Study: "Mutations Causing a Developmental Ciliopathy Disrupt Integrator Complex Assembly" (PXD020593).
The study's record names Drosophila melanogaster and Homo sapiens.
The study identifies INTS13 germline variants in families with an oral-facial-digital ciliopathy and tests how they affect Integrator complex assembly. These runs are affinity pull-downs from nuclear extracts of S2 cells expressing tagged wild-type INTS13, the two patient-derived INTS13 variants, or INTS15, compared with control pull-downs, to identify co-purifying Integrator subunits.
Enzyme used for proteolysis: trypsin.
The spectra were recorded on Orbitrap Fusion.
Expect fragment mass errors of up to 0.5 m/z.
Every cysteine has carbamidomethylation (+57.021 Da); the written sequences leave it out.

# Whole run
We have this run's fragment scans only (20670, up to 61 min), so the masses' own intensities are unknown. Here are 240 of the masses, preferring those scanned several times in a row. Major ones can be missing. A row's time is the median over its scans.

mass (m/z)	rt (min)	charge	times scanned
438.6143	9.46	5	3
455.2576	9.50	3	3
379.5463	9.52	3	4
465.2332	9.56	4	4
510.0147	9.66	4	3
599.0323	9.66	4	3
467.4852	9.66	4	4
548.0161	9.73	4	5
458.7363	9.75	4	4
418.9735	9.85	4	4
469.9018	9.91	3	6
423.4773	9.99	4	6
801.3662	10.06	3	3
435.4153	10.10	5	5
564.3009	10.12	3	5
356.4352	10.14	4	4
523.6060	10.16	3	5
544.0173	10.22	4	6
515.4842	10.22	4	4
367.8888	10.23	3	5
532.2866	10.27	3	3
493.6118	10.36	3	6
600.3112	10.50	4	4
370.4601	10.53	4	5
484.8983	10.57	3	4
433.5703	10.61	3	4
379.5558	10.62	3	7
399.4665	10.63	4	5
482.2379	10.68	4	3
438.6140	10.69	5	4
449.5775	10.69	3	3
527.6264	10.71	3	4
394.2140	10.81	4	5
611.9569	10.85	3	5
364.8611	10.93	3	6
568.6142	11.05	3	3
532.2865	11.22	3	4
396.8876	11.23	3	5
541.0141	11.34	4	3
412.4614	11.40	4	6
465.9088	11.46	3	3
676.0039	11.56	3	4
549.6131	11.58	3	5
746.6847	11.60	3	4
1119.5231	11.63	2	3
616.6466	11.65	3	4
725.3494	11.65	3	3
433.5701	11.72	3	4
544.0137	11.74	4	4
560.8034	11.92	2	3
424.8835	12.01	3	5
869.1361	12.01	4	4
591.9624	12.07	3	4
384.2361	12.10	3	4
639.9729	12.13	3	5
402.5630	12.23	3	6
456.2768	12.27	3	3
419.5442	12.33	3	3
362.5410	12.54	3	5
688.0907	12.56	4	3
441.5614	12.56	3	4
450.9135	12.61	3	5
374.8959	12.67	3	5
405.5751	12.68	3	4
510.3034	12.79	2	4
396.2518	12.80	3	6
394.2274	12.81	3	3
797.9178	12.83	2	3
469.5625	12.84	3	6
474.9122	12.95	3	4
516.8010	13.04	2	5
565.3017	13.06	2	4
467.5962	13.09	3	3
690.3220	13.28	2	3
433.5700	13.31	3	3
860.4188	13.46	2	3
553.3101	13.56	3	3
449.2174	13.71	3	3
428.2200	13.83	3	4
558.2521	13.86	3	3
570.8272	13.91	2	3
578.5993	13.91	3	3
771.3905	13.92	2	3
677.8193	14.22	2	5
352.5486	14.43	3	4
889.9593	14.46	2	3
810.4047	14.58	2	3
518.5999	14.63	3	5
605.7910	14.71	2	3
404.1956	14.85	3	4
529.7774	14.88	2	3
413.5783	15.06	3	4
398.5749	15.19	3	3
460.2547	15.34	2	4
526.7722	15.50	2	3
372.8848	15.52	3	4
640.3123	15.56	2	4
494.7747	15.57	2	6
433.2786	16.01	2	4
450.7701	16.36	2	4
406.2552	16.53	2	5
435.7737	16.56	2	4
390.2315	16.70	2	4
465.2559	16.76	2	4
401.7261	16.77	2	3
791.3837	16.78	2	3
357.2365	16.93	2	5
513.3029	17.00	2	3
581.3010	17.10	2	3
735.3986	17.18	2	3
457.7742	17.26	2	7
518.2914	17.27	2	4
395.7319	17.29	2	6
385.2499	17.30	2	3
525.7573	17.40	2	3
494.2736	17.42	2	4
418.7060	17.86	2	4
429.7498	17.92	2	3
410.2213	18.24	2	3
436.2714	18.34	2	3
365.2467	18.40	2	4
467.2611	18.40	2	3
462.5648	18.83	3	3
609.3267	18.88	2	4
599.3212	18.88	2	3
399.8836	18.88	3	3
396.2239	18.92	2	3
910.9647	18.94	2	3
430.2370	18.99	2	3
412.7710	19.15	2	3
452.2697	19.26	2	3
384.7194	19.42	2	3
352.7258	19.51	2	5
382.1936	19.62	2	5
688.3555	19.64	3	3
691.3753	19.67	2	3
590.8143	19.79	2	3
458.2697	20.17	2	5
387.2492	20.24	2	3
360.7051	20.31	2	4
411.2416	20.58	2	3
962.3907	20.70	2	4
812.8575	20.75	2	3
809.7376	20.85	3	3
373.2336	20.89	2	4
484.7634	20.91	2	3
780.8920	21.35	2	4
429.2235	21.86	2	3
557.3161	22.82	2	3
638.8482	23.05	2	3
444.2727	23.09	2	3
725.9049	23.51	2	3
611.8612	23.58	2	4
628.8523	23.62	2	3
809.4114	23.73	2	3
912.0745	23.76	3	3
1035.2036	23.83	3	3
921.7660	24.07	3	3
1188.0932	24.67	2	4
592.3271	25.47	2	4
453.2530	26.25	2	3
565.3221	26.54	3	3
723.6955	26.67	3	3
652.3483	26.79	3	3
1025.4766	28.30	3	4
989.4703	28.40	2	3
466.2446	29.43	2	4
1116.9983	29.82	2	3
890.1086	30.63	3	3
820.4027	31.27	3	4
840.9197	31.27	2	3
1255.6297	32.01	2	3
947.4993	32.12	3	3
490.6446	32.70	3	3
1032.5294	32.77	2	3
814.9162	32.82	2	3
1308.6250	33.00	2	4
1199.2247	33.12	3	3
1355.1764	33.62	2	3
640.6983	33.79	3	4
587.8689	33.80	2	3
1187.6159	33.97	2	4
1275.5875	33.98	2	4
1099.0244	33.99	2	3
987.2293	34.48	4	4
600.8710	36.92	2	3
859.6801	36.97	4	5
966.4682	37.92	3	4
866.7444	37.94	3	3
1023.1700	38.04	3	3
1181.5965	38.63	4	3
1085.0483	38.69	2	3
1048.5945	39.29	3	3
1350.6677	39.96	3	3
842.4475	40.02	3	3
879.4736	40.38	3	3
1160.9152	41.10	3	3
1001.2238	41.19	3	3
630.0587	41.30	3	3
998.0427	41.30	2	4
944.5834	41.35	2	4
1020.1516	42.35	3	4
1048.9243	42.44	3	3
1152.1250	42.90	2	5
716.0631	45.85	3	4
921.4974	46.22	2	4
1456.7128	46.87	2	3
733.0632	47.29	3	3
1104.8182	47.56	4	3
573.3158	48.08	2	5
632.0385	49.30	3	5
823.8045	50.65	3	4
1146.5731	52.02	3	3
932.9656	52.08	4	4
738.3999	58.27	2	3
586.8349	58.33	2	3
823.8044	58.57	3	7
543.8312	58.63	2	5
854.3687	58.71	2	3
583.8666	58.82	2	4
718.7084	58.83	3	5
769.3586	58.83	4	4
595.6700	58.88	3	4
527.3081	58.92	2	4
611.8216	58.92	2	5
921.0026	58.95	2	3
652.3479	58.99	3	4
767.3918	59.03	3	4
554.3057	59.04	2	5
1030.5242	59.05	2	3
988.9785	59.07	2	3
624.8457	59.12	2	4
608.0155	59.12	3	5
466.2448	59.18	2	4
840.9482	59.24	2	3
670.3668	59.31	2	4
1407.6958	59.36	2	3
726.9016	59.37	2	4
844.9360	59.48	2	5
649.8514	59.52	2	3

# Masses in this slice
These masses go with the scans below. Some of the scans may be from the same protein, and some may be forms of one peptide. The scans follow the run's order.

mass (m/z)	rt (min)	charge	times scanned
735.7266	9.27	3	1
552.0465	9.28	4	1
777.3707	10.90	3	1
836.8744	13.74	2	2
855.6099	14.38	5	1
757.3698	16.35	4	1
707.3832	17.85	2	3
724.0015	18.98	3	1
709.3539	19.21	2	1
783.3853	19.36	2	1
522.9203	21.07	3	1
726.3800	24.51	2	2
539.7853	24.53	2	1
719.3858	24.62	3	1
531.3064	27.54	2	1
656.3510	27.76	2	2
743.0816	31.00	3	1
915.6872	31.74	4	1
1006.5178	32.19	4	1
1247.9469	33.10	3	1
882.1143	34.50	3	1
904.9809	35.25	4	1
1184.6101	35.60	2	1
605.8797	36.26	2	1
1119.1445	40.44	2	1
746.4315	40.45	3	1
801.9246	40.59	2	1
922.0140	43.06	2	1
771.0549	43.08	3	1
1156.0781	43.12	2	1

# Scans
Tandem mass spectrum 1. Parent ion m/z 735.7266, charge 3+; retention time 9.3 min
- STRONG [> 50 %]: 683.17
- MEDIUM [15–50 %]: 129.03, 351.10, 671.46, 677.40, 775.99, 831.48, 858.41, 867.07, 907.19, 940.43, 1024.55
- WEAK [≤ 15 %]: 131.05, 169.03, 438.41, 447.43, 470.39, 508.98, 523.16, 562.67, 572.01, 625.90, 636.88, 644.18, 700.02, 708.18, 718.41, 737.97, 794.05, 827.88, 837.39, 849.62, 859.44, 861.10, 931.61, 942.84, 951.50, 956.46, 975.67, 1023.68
Sequence: SAPATVKPPANQSSATTSPHKK [90%]
Peak annotations:
956.46  y9
775.99  y15++
940.43  y18++
975.67  y19++
1024.55  y20++
683.17  y20+++
131.05  a2

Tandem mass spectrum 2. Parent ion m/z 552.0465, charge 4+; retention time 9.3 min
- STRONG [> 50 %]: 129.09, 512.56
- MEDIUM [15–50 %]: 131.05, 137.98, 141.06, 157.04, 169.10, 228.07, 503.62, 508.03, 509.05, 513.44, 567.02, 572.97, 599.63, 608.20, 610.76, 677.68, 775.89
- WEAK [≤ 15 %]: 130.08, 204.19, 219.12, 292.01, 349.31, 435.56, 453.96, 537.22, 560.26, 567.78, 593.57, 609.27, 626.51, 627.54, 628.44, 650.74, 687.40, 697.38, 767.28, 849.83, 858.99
Sequence: SAPATVKPPANQSSATTSPHKK [99%]
Peak annotations:
697.38  y6
349.31  y6++
775.89  y15++
593.57  y17+++
129.09  y1-H2O
141.06  b2-H2O
572.97  b12-H2O++
131.05  a2
228.07  a3

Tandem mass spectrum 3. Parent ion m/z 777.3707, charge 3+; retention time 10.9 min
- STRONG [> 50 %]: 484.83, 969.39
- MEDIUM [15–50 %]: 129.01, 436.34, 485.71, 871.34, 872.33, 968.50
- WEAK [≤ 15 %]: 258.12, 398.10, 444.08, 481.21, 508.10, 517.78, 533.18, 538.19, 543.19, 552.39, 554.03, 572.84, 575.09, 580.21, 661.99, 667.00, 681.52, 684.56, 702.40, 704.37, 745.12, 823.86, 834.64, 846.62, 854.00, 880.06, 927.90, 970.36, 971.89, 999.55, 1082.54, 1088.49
Sequence: SGTSQTTGNQGTGANPPANTAAAQK [90%]
Peak annotations:
436.34  y9++
968.50  y10
484.83  y10++
1082.54  y11
834.64  y18++
999.55  y21++
129.01  y1-H2O
258.12  y2-NH3
444.08  b5-NH3
702.40  b8-H2O
580.21  b13-H2O++
871.34  y9 or b19++

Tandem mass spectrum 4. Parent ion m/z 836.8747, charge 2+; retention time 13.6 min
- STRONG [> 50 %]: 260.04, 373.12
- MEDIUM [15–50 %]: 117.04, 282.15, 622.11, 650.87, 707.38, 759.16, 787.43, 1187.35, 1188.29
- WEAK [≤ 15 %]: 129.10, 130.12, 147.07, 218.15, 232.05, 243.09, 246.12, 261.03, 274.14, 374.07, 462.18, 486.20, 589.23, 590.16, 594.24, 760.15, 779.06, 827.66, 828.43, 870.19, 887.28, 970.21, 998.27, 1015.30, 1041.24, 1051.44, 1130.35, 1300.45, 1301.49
Sequence: VCILGDQQHCDEAK [99%]
Peak annotations:
147.07  y1
218.15  y2
462.18  y4
622.11  y5
759.16  y6
887.28  y7
1015.30  y8
1130.35  y9
1187.35  y10
594.24  y10++
1300.45  y11
650.87  y11++
707.38  y12++
787.43  y13++
260.04  b2
373.12  b3
486.20  b4
1051.44  b9
129.10  y1-H2O
870.19  y7-NH3
998.27  y8-NH3
232.05  a2
827.66  parent-H2O++
374.07  b3 13C
760.15  y6 13C
1188.29  y10 13C
1301.49  y11 13C

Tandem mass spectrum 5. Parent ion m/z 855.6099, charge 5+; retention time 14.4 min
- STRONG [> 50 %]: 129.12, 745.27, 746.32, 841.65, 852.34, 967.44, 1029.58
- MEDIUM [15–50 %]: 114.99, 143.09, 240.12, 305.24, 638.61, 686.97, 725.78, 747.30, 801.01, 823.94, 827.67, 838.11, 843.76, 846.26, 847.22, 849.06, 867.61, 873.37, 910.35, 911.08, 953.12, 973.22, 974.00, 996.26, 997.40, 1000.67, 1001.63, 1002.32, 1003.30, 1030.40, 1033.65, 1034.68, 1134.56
Sequence: AAENNEDTRTADEKEAVEDKPNQTQDVTTAEKPTLESAK [90%]
Peak annotations:
305.24  y3
745.27  y7
873.37  y8
1002.32  y9
638.61  y12++
1029.58  y19++
686.97  y19+++
843.76  y23+++
867.61  y24+++
953.12  y26+++
996.26  y27+++
143.09  b2
838.11  b15++
967.44  b26+++
1000.67  b27+++
1134.56  b31+++
129.12  y1-H2O
114.99  a2
852.34  parent-H2O^5
746.32  y7 13C

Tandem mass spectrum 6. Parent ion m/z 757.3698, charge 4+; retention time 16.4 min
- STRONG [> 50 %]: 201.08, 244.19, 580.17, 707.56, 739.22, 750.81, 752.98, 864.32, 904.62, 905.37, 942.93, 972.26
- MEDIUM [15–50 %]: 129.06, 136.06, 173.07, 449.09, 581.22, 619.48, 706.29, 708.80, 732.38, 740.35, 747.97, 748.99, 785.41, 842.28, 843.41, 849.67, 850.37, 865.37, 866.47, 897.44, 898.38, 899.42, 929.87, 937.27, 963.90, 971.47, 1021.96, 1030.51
Sequence: LSIDERQEEEVEATTHKTETAEQQPK [90%]
Peak annotations:
244.19  y2
785.41  y14++
850.37  y15++
899.42  y16++
963.90  y17++
905.37  y23+++
942.93  y24+++
201.08  b2
842.28  b7
971.47  b8
129.06  y1-H2O
173.07  a2
937.27  y24-NH3+++ or y24-H2O+++
752.98  parent-H2O++++

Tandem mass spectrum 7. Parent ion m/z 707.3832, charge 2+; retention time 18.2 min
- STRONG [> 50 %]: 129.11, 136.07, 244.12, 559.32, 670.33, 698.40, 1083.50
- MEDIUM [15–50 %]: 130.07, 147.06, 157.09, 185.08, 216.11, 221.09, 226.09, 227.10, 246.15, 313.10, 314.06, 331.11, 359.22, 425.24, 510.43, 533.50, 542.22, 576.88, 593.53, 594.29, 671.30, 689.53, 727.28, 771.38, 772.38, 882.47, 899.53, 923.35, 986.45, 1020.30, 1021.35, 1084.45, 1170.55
Sequence: QDSPSQTPTIIVK [99%]
Peak annotations:
147.06  y1
246.15  y2
359.22  y3
670.33  y6
771.38  y7
899.53  y8
986.45  y9
1083.50  y10
542.22  y10++
1170.55  y11
244.12  b2
331.11  b3
129.11  y1-H2O
882.47  y8-NH3
533.50  y10-H2O++
576.88  y11-H2O++
226.09  b2-H2O
313.10  b3-H2O
727.28  b7-NH3
216.11  a2
698.40  parent-H2O++
671.30  y6 13C
772.38  y7 13C
1084.45  y10 13C

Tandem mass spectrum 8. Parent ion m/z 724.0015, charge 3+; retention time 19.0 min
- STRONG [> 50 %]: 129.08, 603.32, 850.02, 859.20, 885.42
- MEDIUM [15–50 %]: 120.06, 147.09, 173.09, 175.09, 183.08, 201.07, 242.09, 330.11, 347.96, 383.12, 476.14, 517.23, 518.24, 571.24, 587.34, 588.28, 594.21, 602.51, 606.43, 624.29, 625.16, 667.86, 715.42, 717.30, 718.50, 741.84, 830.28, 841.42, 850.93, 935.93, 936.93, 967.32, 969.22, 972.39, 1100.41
Sequence: EAVTASEGEDDVHLEADNIR [99%]
Peak annotations:
175.09  y1
517.23  y4
588.28  y5
717.30  y6
830.28  y7
967.32  y8
476.14  y12+++
741.84  y13++
850.02  y15++
885.42  y16++
935.93  y17++
624.29  y17+++
201.07  b2
602.51  b12++
571.24  y5-NH3
183.08  b2-H2O
383.12  b4-H2O
173.09  a2

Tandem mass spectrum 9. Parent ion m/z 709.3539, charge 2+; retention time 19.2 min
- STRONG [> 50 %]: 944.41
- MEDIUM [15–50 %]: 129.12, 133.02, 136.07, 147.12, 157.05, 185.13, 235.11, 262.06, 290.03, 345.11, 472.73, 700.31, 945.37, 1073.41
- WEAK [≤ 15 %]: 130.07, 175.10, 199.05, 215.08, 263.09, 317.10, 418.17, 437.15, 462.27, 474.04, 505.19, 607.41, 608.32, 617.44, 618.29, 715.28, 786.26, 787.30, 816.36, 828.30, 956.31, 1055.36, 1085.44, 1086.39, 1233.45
Sequence: AICEPNDLSTGLK [99%]
Peak annotations:
147.12  y1
418.17  y4
505.19  y5
618.29  y6
944.41  y9
472.73  y9++
1073.41  y10
1233.45  y11
617.44  y11++
185.13  b2
345.11  b3
474.04  b4
129.12  y1-H2O
715.28  y7-H2O
1055.36  y10-H2O
157.05  a2
317.10  y3 or a3
700.31  parent-H2O++
945.37  y9 13C

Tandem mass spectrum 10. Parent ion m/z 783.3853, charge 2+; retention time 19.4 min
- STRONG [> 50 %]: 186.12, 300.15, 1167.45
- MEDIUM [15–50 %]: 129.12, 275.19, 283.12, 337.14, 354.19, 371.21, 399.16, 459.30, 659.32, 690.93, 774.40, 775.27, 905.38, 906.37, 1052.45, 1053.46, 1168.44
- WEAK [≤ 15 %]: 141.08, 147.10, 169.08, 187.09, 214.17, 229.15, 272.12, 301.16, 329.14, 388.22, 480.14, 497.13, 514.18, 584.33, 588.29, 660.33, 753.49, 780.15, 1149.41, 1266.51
Sequence: ANNVDFMDAEALKK [99%]
Peak annotations:
147.10  y1
275.19  y2
388.22  y3
459.30  y4
588.29  y5
659.32  y6
905.38  y8
1052.45  y9
1167.45  y10
584.33  y10++
1266.51  y11
690.93  y12++
186.12  b2
300.15  b3
399.16  b4
514.18  b5
129.12  y1-H2O
1149.41  y10-H2O
169.08  b2-NH3
283.12  b3-NH3
497.13  b5-NH3
272.12  a3
371.21  a4 or y3-NH3
660.33  y6 13C
906.37  y8 13C
1053.46  y9 13C
1168.44  y10 13C

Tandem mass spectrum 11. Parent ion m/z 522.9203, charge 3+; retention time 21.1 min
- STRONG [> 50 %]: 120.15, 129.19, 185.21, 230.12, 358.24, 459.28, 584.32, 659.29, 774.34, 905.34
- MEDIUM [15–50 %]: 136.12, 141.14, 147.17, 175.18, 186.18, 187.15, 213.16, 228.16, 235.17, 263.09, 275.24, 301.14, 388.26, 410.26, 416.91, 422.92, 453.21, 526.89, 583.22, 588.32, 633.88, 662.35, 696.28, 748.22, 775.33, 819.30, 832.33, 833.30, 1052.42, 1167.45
Relative to scan 10, this peptide measures about 0.98 Da heavier. The peaks in common include scan 10's y3, y4, y5, y6, y8, y9, y10 and y10++.
Sequence: AN(+0.98)NVDFMDAEALKK [75%]; alternatively ANN(+0.98)VDFMDAEALKK [20%]
The fragments leave the site open.
Peak annotations for the first candidate:
147.17  y1
275.24  y2
388.26  y3
459.28  y4
230.12  y4++
588.32  y5
659.29  y6
774.34  y7
905.34  y8
453.21  y8++
1052.42  y9
526.89  y9++
1167.45  y10
584.32  y10++
633.88  y11++
422.92  y11+++
748.22  y13++
187.15  b2
301.14  b3
662.35  b6
416.91  y11-H2O+++
120.15  imm(F)
775.33  y7 13C

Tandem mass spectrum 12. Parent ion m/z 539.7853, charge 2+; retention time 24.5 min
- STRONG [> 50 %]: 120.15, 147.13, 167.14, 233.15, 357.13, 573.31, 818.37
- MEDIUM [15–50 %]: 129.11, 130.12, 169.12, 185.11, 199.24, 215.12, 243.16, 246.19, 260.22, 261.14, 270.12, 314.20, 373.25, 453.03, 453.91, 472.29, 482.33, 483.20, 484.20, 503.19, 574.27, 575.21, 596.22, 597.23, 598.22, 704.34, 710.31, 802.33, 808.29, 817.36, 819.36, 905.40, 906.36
Sequence: EMNMTVLLK [99%]
Peak annotations:
147.13  y1
260.22  y2
373.25  y3
472.29  y4
573.31  y5
704.34  y6
818.37  y7
129.11  y1-H2O
357.13  b3-H2O
802.33  b7-NH3
233.15  a2
243.16  b2-H2O or y2-NH3
574.27  y5 13C

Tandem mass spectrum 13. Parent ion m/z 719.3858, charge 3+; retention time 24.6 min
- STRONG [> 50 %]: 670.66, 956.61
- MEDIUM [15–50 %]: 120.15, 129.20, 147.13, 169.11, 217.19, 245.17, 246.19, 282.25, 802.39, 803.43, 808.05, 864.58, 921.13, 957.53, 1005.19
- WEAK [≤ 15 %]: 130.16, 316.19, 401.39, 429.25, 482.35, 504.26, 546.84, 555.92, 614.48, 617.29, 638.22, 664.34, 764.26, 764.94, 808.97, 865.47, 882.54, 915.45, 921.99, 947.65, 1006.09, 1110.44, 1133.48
Sequence: FPALLSHQESMIGKIEEVK [99%]
Peak annotations:
147.13  y1
246.19  y2
504.26  y4
617.29  y5
802.39  y7
915.45  y8
764.26  y13++
808.05  y14++
864.58  y15++
921.13  y16++
614.48  y16+++
956.61  y17++
1005.19  y18++
245.17  b2
316.19  b3
429.25  b4
1110.44  b10
555.92  b10++
129.20  y1-H2O
546.84  b10-H2O++
882.54  b16-H2O++
217.19  a2
670.66  y18+++ or b18+++
947.65  y17-H2O++ or b17-NH3++
120.15  imm(F)
803.43  y7 13C

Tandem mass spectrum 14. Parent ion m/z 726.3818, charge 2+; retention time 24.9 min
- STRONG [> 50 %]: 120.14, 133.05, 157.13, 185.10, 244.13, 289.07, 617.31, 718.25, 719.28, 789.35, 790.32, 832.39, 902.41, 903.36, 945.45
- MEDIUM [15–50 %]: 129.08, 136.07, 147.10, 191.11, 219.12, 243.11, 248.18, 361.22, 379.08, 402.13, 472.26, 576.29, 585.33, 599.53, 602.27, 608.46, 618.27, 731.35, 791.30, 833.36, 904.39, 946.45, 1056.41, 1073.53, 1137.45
Sequence: FACQLTEQLLTK [99%]
Peak annotations:
147.10  y1
248.18  y2
361.22  y3
731.35  y6
832.39  y7
945.45  y8
1073.53  y9
617.31  y10++
219.12  b2
379.08  b3
129.08  y1-H2O
1056.41  y9-NH3
191.11  a2
602.27  b5-H2O or y5
833.36  y7 13C
946.45  y8 13C

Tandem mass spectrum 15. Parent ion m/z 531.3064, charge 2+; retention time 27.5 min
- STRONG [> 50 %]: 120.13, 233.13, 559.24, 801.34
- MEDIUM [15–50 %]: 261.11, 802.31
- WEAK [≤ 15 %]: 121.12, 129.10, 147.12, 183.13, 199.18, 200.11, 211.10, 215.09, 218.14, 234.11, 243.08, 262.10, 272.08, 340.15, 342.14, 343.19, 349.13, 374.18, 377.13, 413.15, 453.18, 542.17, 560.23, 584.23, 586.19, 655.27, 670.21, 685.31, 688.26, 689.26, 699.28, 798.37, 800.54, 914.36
Sequence: FILEPLMAK [99%]
Peak annotations:
147.12  y1
218.14  y2
349.13  y3
559.24  y5
688.26  y6
801.34  y7
261.11  b2
374.18  b3
129.10  y1-H2O
542.17  y5-NH3
670.21  y6-H2O
243.08  b2-H2O
233.13  a2
560.23  y5 13C
689.26  y6 13C
802.31  y7 13C

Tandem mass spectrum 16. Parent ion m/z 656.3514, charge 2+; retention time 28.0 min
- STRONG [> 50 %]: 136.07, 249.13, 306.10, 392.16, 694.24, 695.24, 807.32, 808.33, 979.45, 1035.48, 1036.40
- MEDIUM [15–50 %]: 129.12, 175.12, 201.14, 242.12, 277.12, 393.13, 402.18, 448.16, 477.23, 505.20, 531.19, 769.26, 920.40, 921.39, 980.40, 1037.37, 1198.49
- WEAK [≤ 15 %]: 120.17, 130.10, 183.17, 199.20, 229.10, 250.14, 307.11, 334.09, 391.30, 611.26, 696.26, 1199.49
Sequence: IYDIIYELNR [99%]
Peak annotations:
175.12  y1
402.18  y3
531.19  y4
694.24  y5
807.32  y6
920.40  y7
1035.48  y8
1198.49  y9
277.12  b2
392.16  b3
505.20  b4
249.13  a2
477.23  a4
136.07  imm(Y)
393.13  b3 13C
695.24  y5 13C
808.33  y6 13C
921.39  y7 13C
1199.49  y9 13C

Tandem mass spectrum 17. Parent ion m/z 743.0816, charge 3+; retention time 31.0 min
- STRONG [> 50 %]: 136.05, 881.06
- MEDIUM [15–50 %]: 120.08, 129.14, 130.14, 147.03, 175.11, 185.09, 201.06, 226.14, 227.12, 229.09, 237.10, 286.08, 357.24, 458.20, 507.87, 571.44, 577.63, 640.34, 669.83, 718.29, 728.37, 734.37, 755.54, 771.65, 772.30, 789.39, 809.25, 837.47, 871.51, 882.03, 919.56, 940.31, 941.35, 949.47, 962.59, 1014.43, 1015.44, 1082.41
Sequence: IVTLGHIAYNMPQAFLTPIK [99%]
Peak annotations:
147.03  y1
357.24  y3
458.20  y4
571.44  y5
718.29  y6
789.39  y7
1014.43  y9
507.87  y9++
734.37  b7
1082.41  b10
755.54  b14++
129.14  y1-H2O
772.30  y7-NH3
185.09  a2
286.08  a3
120.08  imm(F)
136.05  imm(Y)
1015.44  y9 13C

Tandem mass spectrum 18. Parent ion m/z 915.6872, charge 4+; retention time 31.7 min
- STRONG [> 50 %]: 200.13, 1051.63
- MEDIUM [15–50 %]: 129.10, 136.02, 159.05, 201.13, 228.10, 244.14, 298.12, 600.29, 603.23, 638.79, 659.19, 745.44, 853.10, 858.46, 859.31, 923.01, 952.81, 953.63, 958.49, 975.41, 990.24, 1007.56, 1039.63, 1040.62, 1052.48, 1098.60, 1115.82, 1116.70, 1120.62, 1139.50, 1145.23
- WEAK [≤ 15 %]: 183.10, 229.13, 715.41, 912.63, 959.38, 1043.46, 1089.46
Sequence: NIADESKESIDNLEWAENLIAESEEQSNKEPK [90%]
Peak annotations:
244.14  y2
923.01  y16++
958.49  y17++
1051.63  y18++
1115.82  y19++
1145.23  y30+++
228.10  b2
659.19  b12++
715.41  b13++
129.10  y1-H2O
200.13  a2
858.46  y15++ or y22+++
159.05  imm(W)

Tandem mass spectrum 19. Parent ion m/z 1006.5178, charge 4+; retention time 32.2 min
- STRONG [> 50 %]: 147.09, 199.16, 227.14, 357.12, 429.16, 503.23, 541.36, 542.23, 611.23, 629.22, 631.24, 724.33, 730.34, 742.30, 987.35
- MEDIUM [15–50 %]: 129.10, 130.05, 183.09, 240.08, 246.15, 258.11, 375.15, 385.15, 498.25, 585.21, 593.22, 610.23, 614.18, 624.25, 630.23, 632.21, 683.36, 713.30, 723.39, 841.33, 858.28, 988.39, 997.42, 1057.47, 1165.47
Sequence: ILSDISLPATSAITVQQAQQEQLQEEDVEQVQQEVK [90%]
Peak annotations:
147.09  y1
246.15  y2
375.15  y3
503.23  y4
631.24  y5
730.34  y6
858.28  y7
987.35  y8
227.14  b2
429.16  b4
542.23  b5
629.22  b6
742.30  b7
611.23  b6-H2O
724.33  b7-H2O
199.16  a2
630.23  b6 13C
632.21  y5 13C
988.39  y8 13C

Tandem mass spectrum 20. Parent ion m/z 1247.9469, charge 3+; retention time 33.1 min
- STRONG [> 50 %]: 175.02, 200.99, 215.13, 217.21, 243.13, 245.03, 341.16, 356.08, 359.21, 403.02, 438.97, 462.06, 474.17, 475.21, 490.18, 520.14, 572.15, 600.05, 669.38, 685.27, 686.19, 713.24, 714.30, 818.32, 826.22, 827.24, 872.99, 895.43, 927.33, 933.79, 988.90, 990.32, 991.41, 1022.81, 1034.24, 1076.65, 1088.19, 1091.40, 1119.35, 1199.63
Sequence: ELLDELIAEAEKPDQEKDIVQSEENATTEALDR [90%]
Peak annotations:
175.02  y1
403.02  y3
474.17  y4
990.32  y9
1119.35  y10
1091.40  y29+++
243.13  b2
356.08  b3
713.24  b6
1034.24  b18++

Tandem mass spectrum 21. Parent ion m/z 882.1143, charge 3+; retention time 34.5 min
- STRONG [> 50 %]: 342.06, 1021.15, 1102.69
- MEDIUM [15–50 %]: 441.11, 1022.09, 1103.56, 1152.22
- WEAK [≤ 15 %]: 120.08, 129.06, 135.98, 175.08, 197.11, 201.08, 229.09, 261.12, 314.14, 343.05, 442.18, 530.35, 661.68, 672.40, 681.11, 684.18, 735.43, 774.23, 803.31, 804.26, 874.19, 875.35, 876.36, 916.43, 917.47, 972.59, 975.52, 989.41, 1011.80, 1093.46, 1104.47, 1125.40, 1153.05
Sequence: (+42.01)-ADIVYPTGCRPLVEDLGTDELIR [99%]
Peak annotations:
175.08  y1
530.35  y4
803.31  y7
916.43  y8
972.59  y17++
1021.15  y18++
681.11  y18+++
1102.69  y19++
1152.22  y20++
229.09  b2
342.06  b3
441.11  b4
1093.46  y19-H2O++
314.14  a3
135.98  imm(Y)
442.18  b4 13C

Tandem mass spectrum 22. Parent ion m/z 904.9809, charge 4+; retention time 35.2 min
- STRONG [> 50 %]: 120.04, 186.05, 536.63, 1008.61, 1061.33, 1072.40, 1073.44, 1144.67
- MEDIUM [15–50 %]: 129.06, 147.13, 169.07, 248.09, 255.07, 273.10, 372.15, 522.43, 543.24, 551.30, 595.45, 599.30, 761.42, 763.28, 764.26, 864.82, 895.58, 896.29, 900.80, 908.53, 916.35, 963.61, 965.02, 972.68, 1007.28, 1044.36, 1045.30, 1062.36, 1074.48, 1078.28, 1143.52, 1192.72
Sequence: GQSLNVN(+0.98)GLVHIPGLGDFQLSQVVAPPDPYKLDK [80%]; alternatively another sequence or form [20%]
Peak annotations:
147.13  y1
763.28  y6
1072.40  y9
536.63  y9++
1143.52  y10
1192.72  y22++
186.05  b2
273.10  b3
599.30  b6
129.06  y1-H2O
255.07  b3-H2O
120.04  imm(F)
1073.44  y9 13C

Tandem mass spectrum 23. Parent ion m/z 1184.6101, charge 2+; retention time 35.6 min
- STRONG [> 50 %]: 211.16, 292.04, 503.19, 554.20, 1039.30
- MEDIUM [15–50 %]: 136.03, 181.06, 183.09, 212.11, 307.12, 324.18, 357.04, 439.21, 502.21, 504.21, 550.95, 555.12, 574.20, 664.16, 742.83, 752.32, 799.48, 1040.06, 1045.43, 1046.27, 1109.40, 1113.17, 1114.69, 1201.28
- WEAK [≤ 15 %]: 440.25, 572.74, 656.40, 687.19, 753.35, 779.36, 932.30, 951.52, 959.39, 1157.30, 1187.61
Sequence: YQPLIDDPTPAILDELAPVCK [90%]
Peak annotations:
307.12  y2
503.19  y4
574.20  y5
687.19  y6
1039.30  y19++
292.04  b2
502.21  b4
504.21  y4 13C

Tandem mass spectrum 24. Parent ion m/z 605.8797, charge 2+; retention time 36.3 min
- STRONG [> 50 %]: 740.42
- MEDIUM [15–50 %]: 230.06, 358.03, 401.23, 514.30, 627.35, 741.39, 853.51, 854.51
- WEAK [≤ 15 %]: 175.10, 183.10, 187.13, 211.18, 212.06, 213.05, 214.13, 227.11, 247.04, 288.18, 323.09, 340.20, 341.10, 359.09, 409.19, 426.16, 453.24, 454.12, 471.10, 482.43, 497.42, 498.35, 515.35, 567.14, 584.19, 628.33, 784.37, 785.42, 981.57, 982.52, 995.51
Sequence: DNQILILLLR [99%]
Peak annotations:
175.10  y1
288.18  y2
401.23  y3
514.30  y4
627.35  y5
740.42  y6
853.51  y7
981.57  y8
230.06  b2
358.03  b3
471.10  b4
584.19  b5
212.06  b2-H2O
341.10  b3-NH3
453.24  b4-H2O
454.12  b4-NH3
567.14  b5-NH3
359.09  b3 13C
515.35  y4 13C
628.33  y5 13C
741.39  y6 13C
854.51  y7 13C
982.52  y8 13C

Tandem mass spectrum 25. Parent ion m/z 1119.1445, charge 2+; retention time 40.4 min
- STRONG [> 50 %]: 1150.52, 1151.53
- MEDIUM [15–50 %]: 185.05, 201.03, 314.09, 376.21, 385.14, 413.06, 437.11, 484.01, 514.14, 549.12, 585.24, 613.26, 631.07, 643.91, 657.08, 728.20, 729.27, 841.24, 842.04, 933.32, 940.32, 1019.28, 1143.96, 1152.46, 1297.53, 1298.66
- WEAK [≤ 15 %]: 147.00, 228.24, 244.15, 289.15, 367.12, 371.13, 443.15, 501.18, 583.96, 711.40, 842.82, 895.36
Sequence: LAEAEVLDVFPPVTLQLLAAK [99%]
Peak annotations:
147.00  y1
289.15  y3
1150.52  y11
185.05  b2
314.09  b3
385.14  b4
514.14  b5
613.26  b6
841.24  b8
940.32  b9
201.03  y2-NH3
367.12  b4-H2O
585.24  a6
842.04  b8 13C
1151.53  y11 13C

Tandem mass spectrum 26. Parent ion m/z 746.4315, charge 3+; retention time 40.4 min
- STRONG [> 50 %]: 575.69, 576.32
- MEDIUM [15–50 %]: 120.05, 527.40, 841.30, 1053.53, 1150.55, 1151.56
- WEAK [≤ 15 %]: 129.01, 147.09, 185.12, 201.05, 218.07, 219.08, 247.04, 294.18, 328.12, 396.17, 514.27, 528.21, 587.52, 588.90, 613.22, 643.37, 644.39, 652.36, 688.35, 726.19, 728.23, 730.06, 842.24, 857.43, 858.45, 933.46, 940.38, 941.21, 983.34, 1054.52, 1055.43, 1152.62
Same neutral mass as scan 25, in a different charge state and at about the same time. The peaks in common include scan 25's b2, b5, b6, b8, b9, y1 and y11.
Sequence: LAEAEVLDVFPPVTLQLLAAK [99%]
Peak annotations:
147.09  y1
218.07  y2
643.37  y6
857.43  y8
1053.53  y10
527.40  y10++
1150.55  y11
575.69  y11++
185.12  b2
514.27  b5
613.22  b6
726.19  b7
841.30  b8
940.38  b9
129.01  y1-H2O
201.05  y2-NH3
120.05  imm(F)
842.24  b8 13C
858.45  y8 13C
941.21  b9 13C
1054.52  y10 13C
1151.56  y11 13C

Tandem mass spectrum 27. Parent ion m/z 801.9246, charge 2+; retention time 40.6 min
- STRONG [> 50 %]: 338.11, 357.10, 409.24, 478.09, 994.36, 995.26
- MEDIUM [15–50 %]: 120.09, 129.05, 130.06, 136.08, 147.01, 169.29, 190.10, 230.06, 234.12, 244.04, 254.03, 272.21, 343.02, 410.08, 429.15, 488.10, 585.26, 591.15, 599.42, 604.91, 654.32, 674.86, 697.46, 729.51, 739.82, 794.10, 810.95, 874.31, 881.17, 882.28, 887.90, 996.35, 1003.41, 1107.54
Sequence: (-17.03)-QLIASILSDTACLSK [99%]
Peak annotations:
147.01  y1
234.12  y2
794.10  y7
881.17  y8
994.36  y9
1107.54  y10
338.11  b3
409.24  b4
129.05  y1-H2O
478.09  b5-H2O
591.15  b6-H2O
995.26  y9 13C

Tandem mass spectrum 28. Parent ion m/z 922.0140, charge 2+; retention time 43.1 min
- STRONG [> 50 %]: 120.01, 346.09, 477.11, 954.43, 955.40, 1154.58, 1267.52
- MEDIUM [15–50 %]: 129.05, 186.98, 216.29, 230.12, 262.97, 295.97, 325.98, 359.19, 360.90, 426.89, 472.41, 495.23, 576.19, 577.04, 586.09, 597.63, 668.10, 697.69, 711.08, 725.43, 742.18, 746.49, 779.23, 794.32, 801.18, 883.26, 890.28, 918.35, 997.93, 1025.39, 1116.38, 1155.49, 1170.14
Sequence: DFTLVLEAPDLLEIVR [90%]
Peak annotations:
742.18  y6
954.43  y8
1025.39  y9
1154.58  y10
1267.52  y11
262.97  b2
477.11  b4
576.19  b5
346.09  b3-H2O
120.01  imm(F)
1155.49  y10 13C

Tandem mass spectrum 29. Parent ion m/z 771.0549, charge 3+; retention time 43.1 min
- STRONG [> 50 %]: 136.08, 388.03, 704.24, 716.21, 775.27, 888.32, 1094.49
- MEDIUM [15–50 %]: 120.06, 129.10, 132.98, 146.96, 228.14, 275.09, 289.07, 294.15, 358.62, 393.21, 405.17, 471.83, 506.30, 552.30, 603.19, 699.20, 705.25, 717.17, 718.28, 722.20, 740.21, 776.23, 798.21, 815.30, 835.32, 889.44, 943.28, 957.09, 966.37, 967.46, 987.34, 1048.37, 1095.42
Sequence: NCLPLDFMGLYVLAGLETER [90%]
Peak annotations:
405.17  y3
704.24  y6
775.27  y7
888.32  y8
987.34  y9
275.09  b2
388.03  b3
1048.37  b9
120.06  imm(F)
136.08  imm(Y)
705.25  y6 13C
776.23  y7 13C

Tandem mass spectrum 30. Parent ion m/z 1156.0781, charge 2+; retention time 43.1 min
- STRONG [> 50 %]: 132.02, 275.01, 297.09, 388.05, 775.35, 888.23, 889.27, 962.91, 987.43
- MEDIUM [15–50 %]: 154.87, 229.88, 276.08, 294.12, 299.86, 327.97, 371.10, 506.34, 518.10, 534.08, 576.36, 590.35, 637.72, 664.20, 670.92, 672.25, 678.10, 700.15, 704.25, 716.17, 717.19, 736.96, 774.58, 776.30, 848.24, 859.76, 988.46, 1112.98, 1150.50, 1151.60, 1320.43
The same neutral mass as scan 29, at another charge and at about the same time. Shared peaks include that scan's b2, b3, y6, y7, y8 and y9.
Sequence: NCLPLDFMGLYVLAGLETER [90%]
Peak annotations:
534.08  y4
704.25  y6
775.35  y7
888.23  y8
987.43  y9
1150.50  y10
1320.43  y12
962.91  y17++
275.01  b2
388.05  b3
848.24  y15-H2O++
371.10  b3-NH3
776.30  y7 13C
988.46  y9 13C
1151.60  y10 13C

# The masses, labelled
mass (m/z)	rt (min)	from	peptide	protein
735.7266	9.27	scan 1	SAPATVKPPANQSSATTSPHKK	Cp190
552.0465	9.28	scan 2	SAPATVKPPANQSSATTSPHKK	Cp190
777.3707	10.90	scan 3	SGTSQTTGNQGTGANPPANTAAAQK	Cp190
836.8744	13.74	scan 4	VCILGDQQHCDEAK	RpL10Ab
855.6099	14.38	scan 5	AAENNEDTRTADEKEAVEDKPNQTQDVTTAEKPTLESAK	Cp190
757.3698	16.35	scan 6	LSIDERQEEEVEATTHKTETAEQQPK	cdc6
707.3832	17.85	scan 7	QDSPSQTPTIIVK	Cp190
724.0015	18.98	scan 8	EAVTASEGEDDVHLEADNIR	Cp190
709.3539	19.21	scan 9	AICEPNDLSTGLK	pds5
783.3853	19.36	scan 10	ANNVDFMDAEALKK	RpL10Ab
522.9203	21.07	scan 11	AN(+0.98)NVDFMDAEALKK (site uncertain)	RpL10Ab
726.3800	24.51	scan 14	FACQLTEQLLTK	pds5
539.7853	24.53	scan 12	EMNMTVLLK	Cp190
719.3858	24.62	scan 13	FPALLSHQESMIGKIEEVK	RpL10Ab
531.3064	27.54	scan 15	FILEPLMAK	pds5
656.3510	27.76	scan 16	IYDIIYELNR	pds5
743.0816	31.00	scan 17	IVTLGHIAYNMPQAFLTPIK	pds5
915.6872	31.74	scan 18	NIADESKESIDNLEWAENLIAESEEQSNKEPK	Cp190
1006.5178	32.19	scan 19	ILSDISLPATSAITVQQAQQEQLQEEDVEQVQQEVK	Cp190
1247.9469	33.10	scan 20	ELLDELIAEAEKPDQEKDIVQSEENATTEALDR	Cp190
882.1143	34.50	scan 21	(+42.01)-ADIVYPTGCRPLVEDLGTDELIR	pds5
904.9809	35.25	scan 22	GQSLNVN(+0.98)GLVHIPGLGDFQLSQVVAPPDPYKLDK (uncertain)	Tsr1, if the peptide is right
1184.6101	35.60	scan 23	YQPLIDDPTPAILDELAPVCK	pds5
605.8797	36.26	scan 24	DNQILILLLR	NELF-B
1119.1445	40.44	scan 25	LAEAEVLDVFPPVTLQLLAAK	cdc6
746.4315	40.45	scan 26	LAEAEVLDVFPPVTLQLLAAK	cdc6
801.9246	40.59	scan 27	(-17.03)-QLIASILSDTACLSK	cdc6
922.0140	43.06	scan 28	DFTLVLEAPDLLEIVR	pds5
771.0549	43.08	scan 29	NCLPLDFMGLYVLAGLETER	pds5
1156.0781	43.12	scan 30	NCLPLDFMGLYVLAGLETER	pds5

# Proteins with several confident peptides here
- Scans 1, 2, 3, 5, 7, 8, 12, 18, 19 and 20: 9 peptides of Centrosome-associated zinc finger protein Cp190 (Cp190, Q24478). These scans cover residues 109-117, 317-329, 375-396, 423-447, 633-668, 752-783, 933-952, 954-986 and 1015-1053 of its 1096 residues.
- Scans 4, 10, 11 and 13: 3 peptides of Large ribosomal subunit protein uL1 (RpL10Ab, Q9VTP4). These scans cover residues 65-92 and 134-152 of its 217 residues.
- Scans 6, 25, 26 and 27: 3 peptides of Cell division control protein (cdc6, Q06K04). These scans cover residues 166-191, 451-471 and 648-662 of its 662 residues.
- Scans 9, 14, 15, 16, 17, 21, 23, 28, 29 and 30: 9 peptides of Precocious dissociation of sisters 5, isoform A (pds5, A1Z8S6). These scans cover residues 2-24, 203-214, 246-255, 372-387, 412-424, 692-712, 783-802, 956-975 and 1052-1060 of its 1218 residues.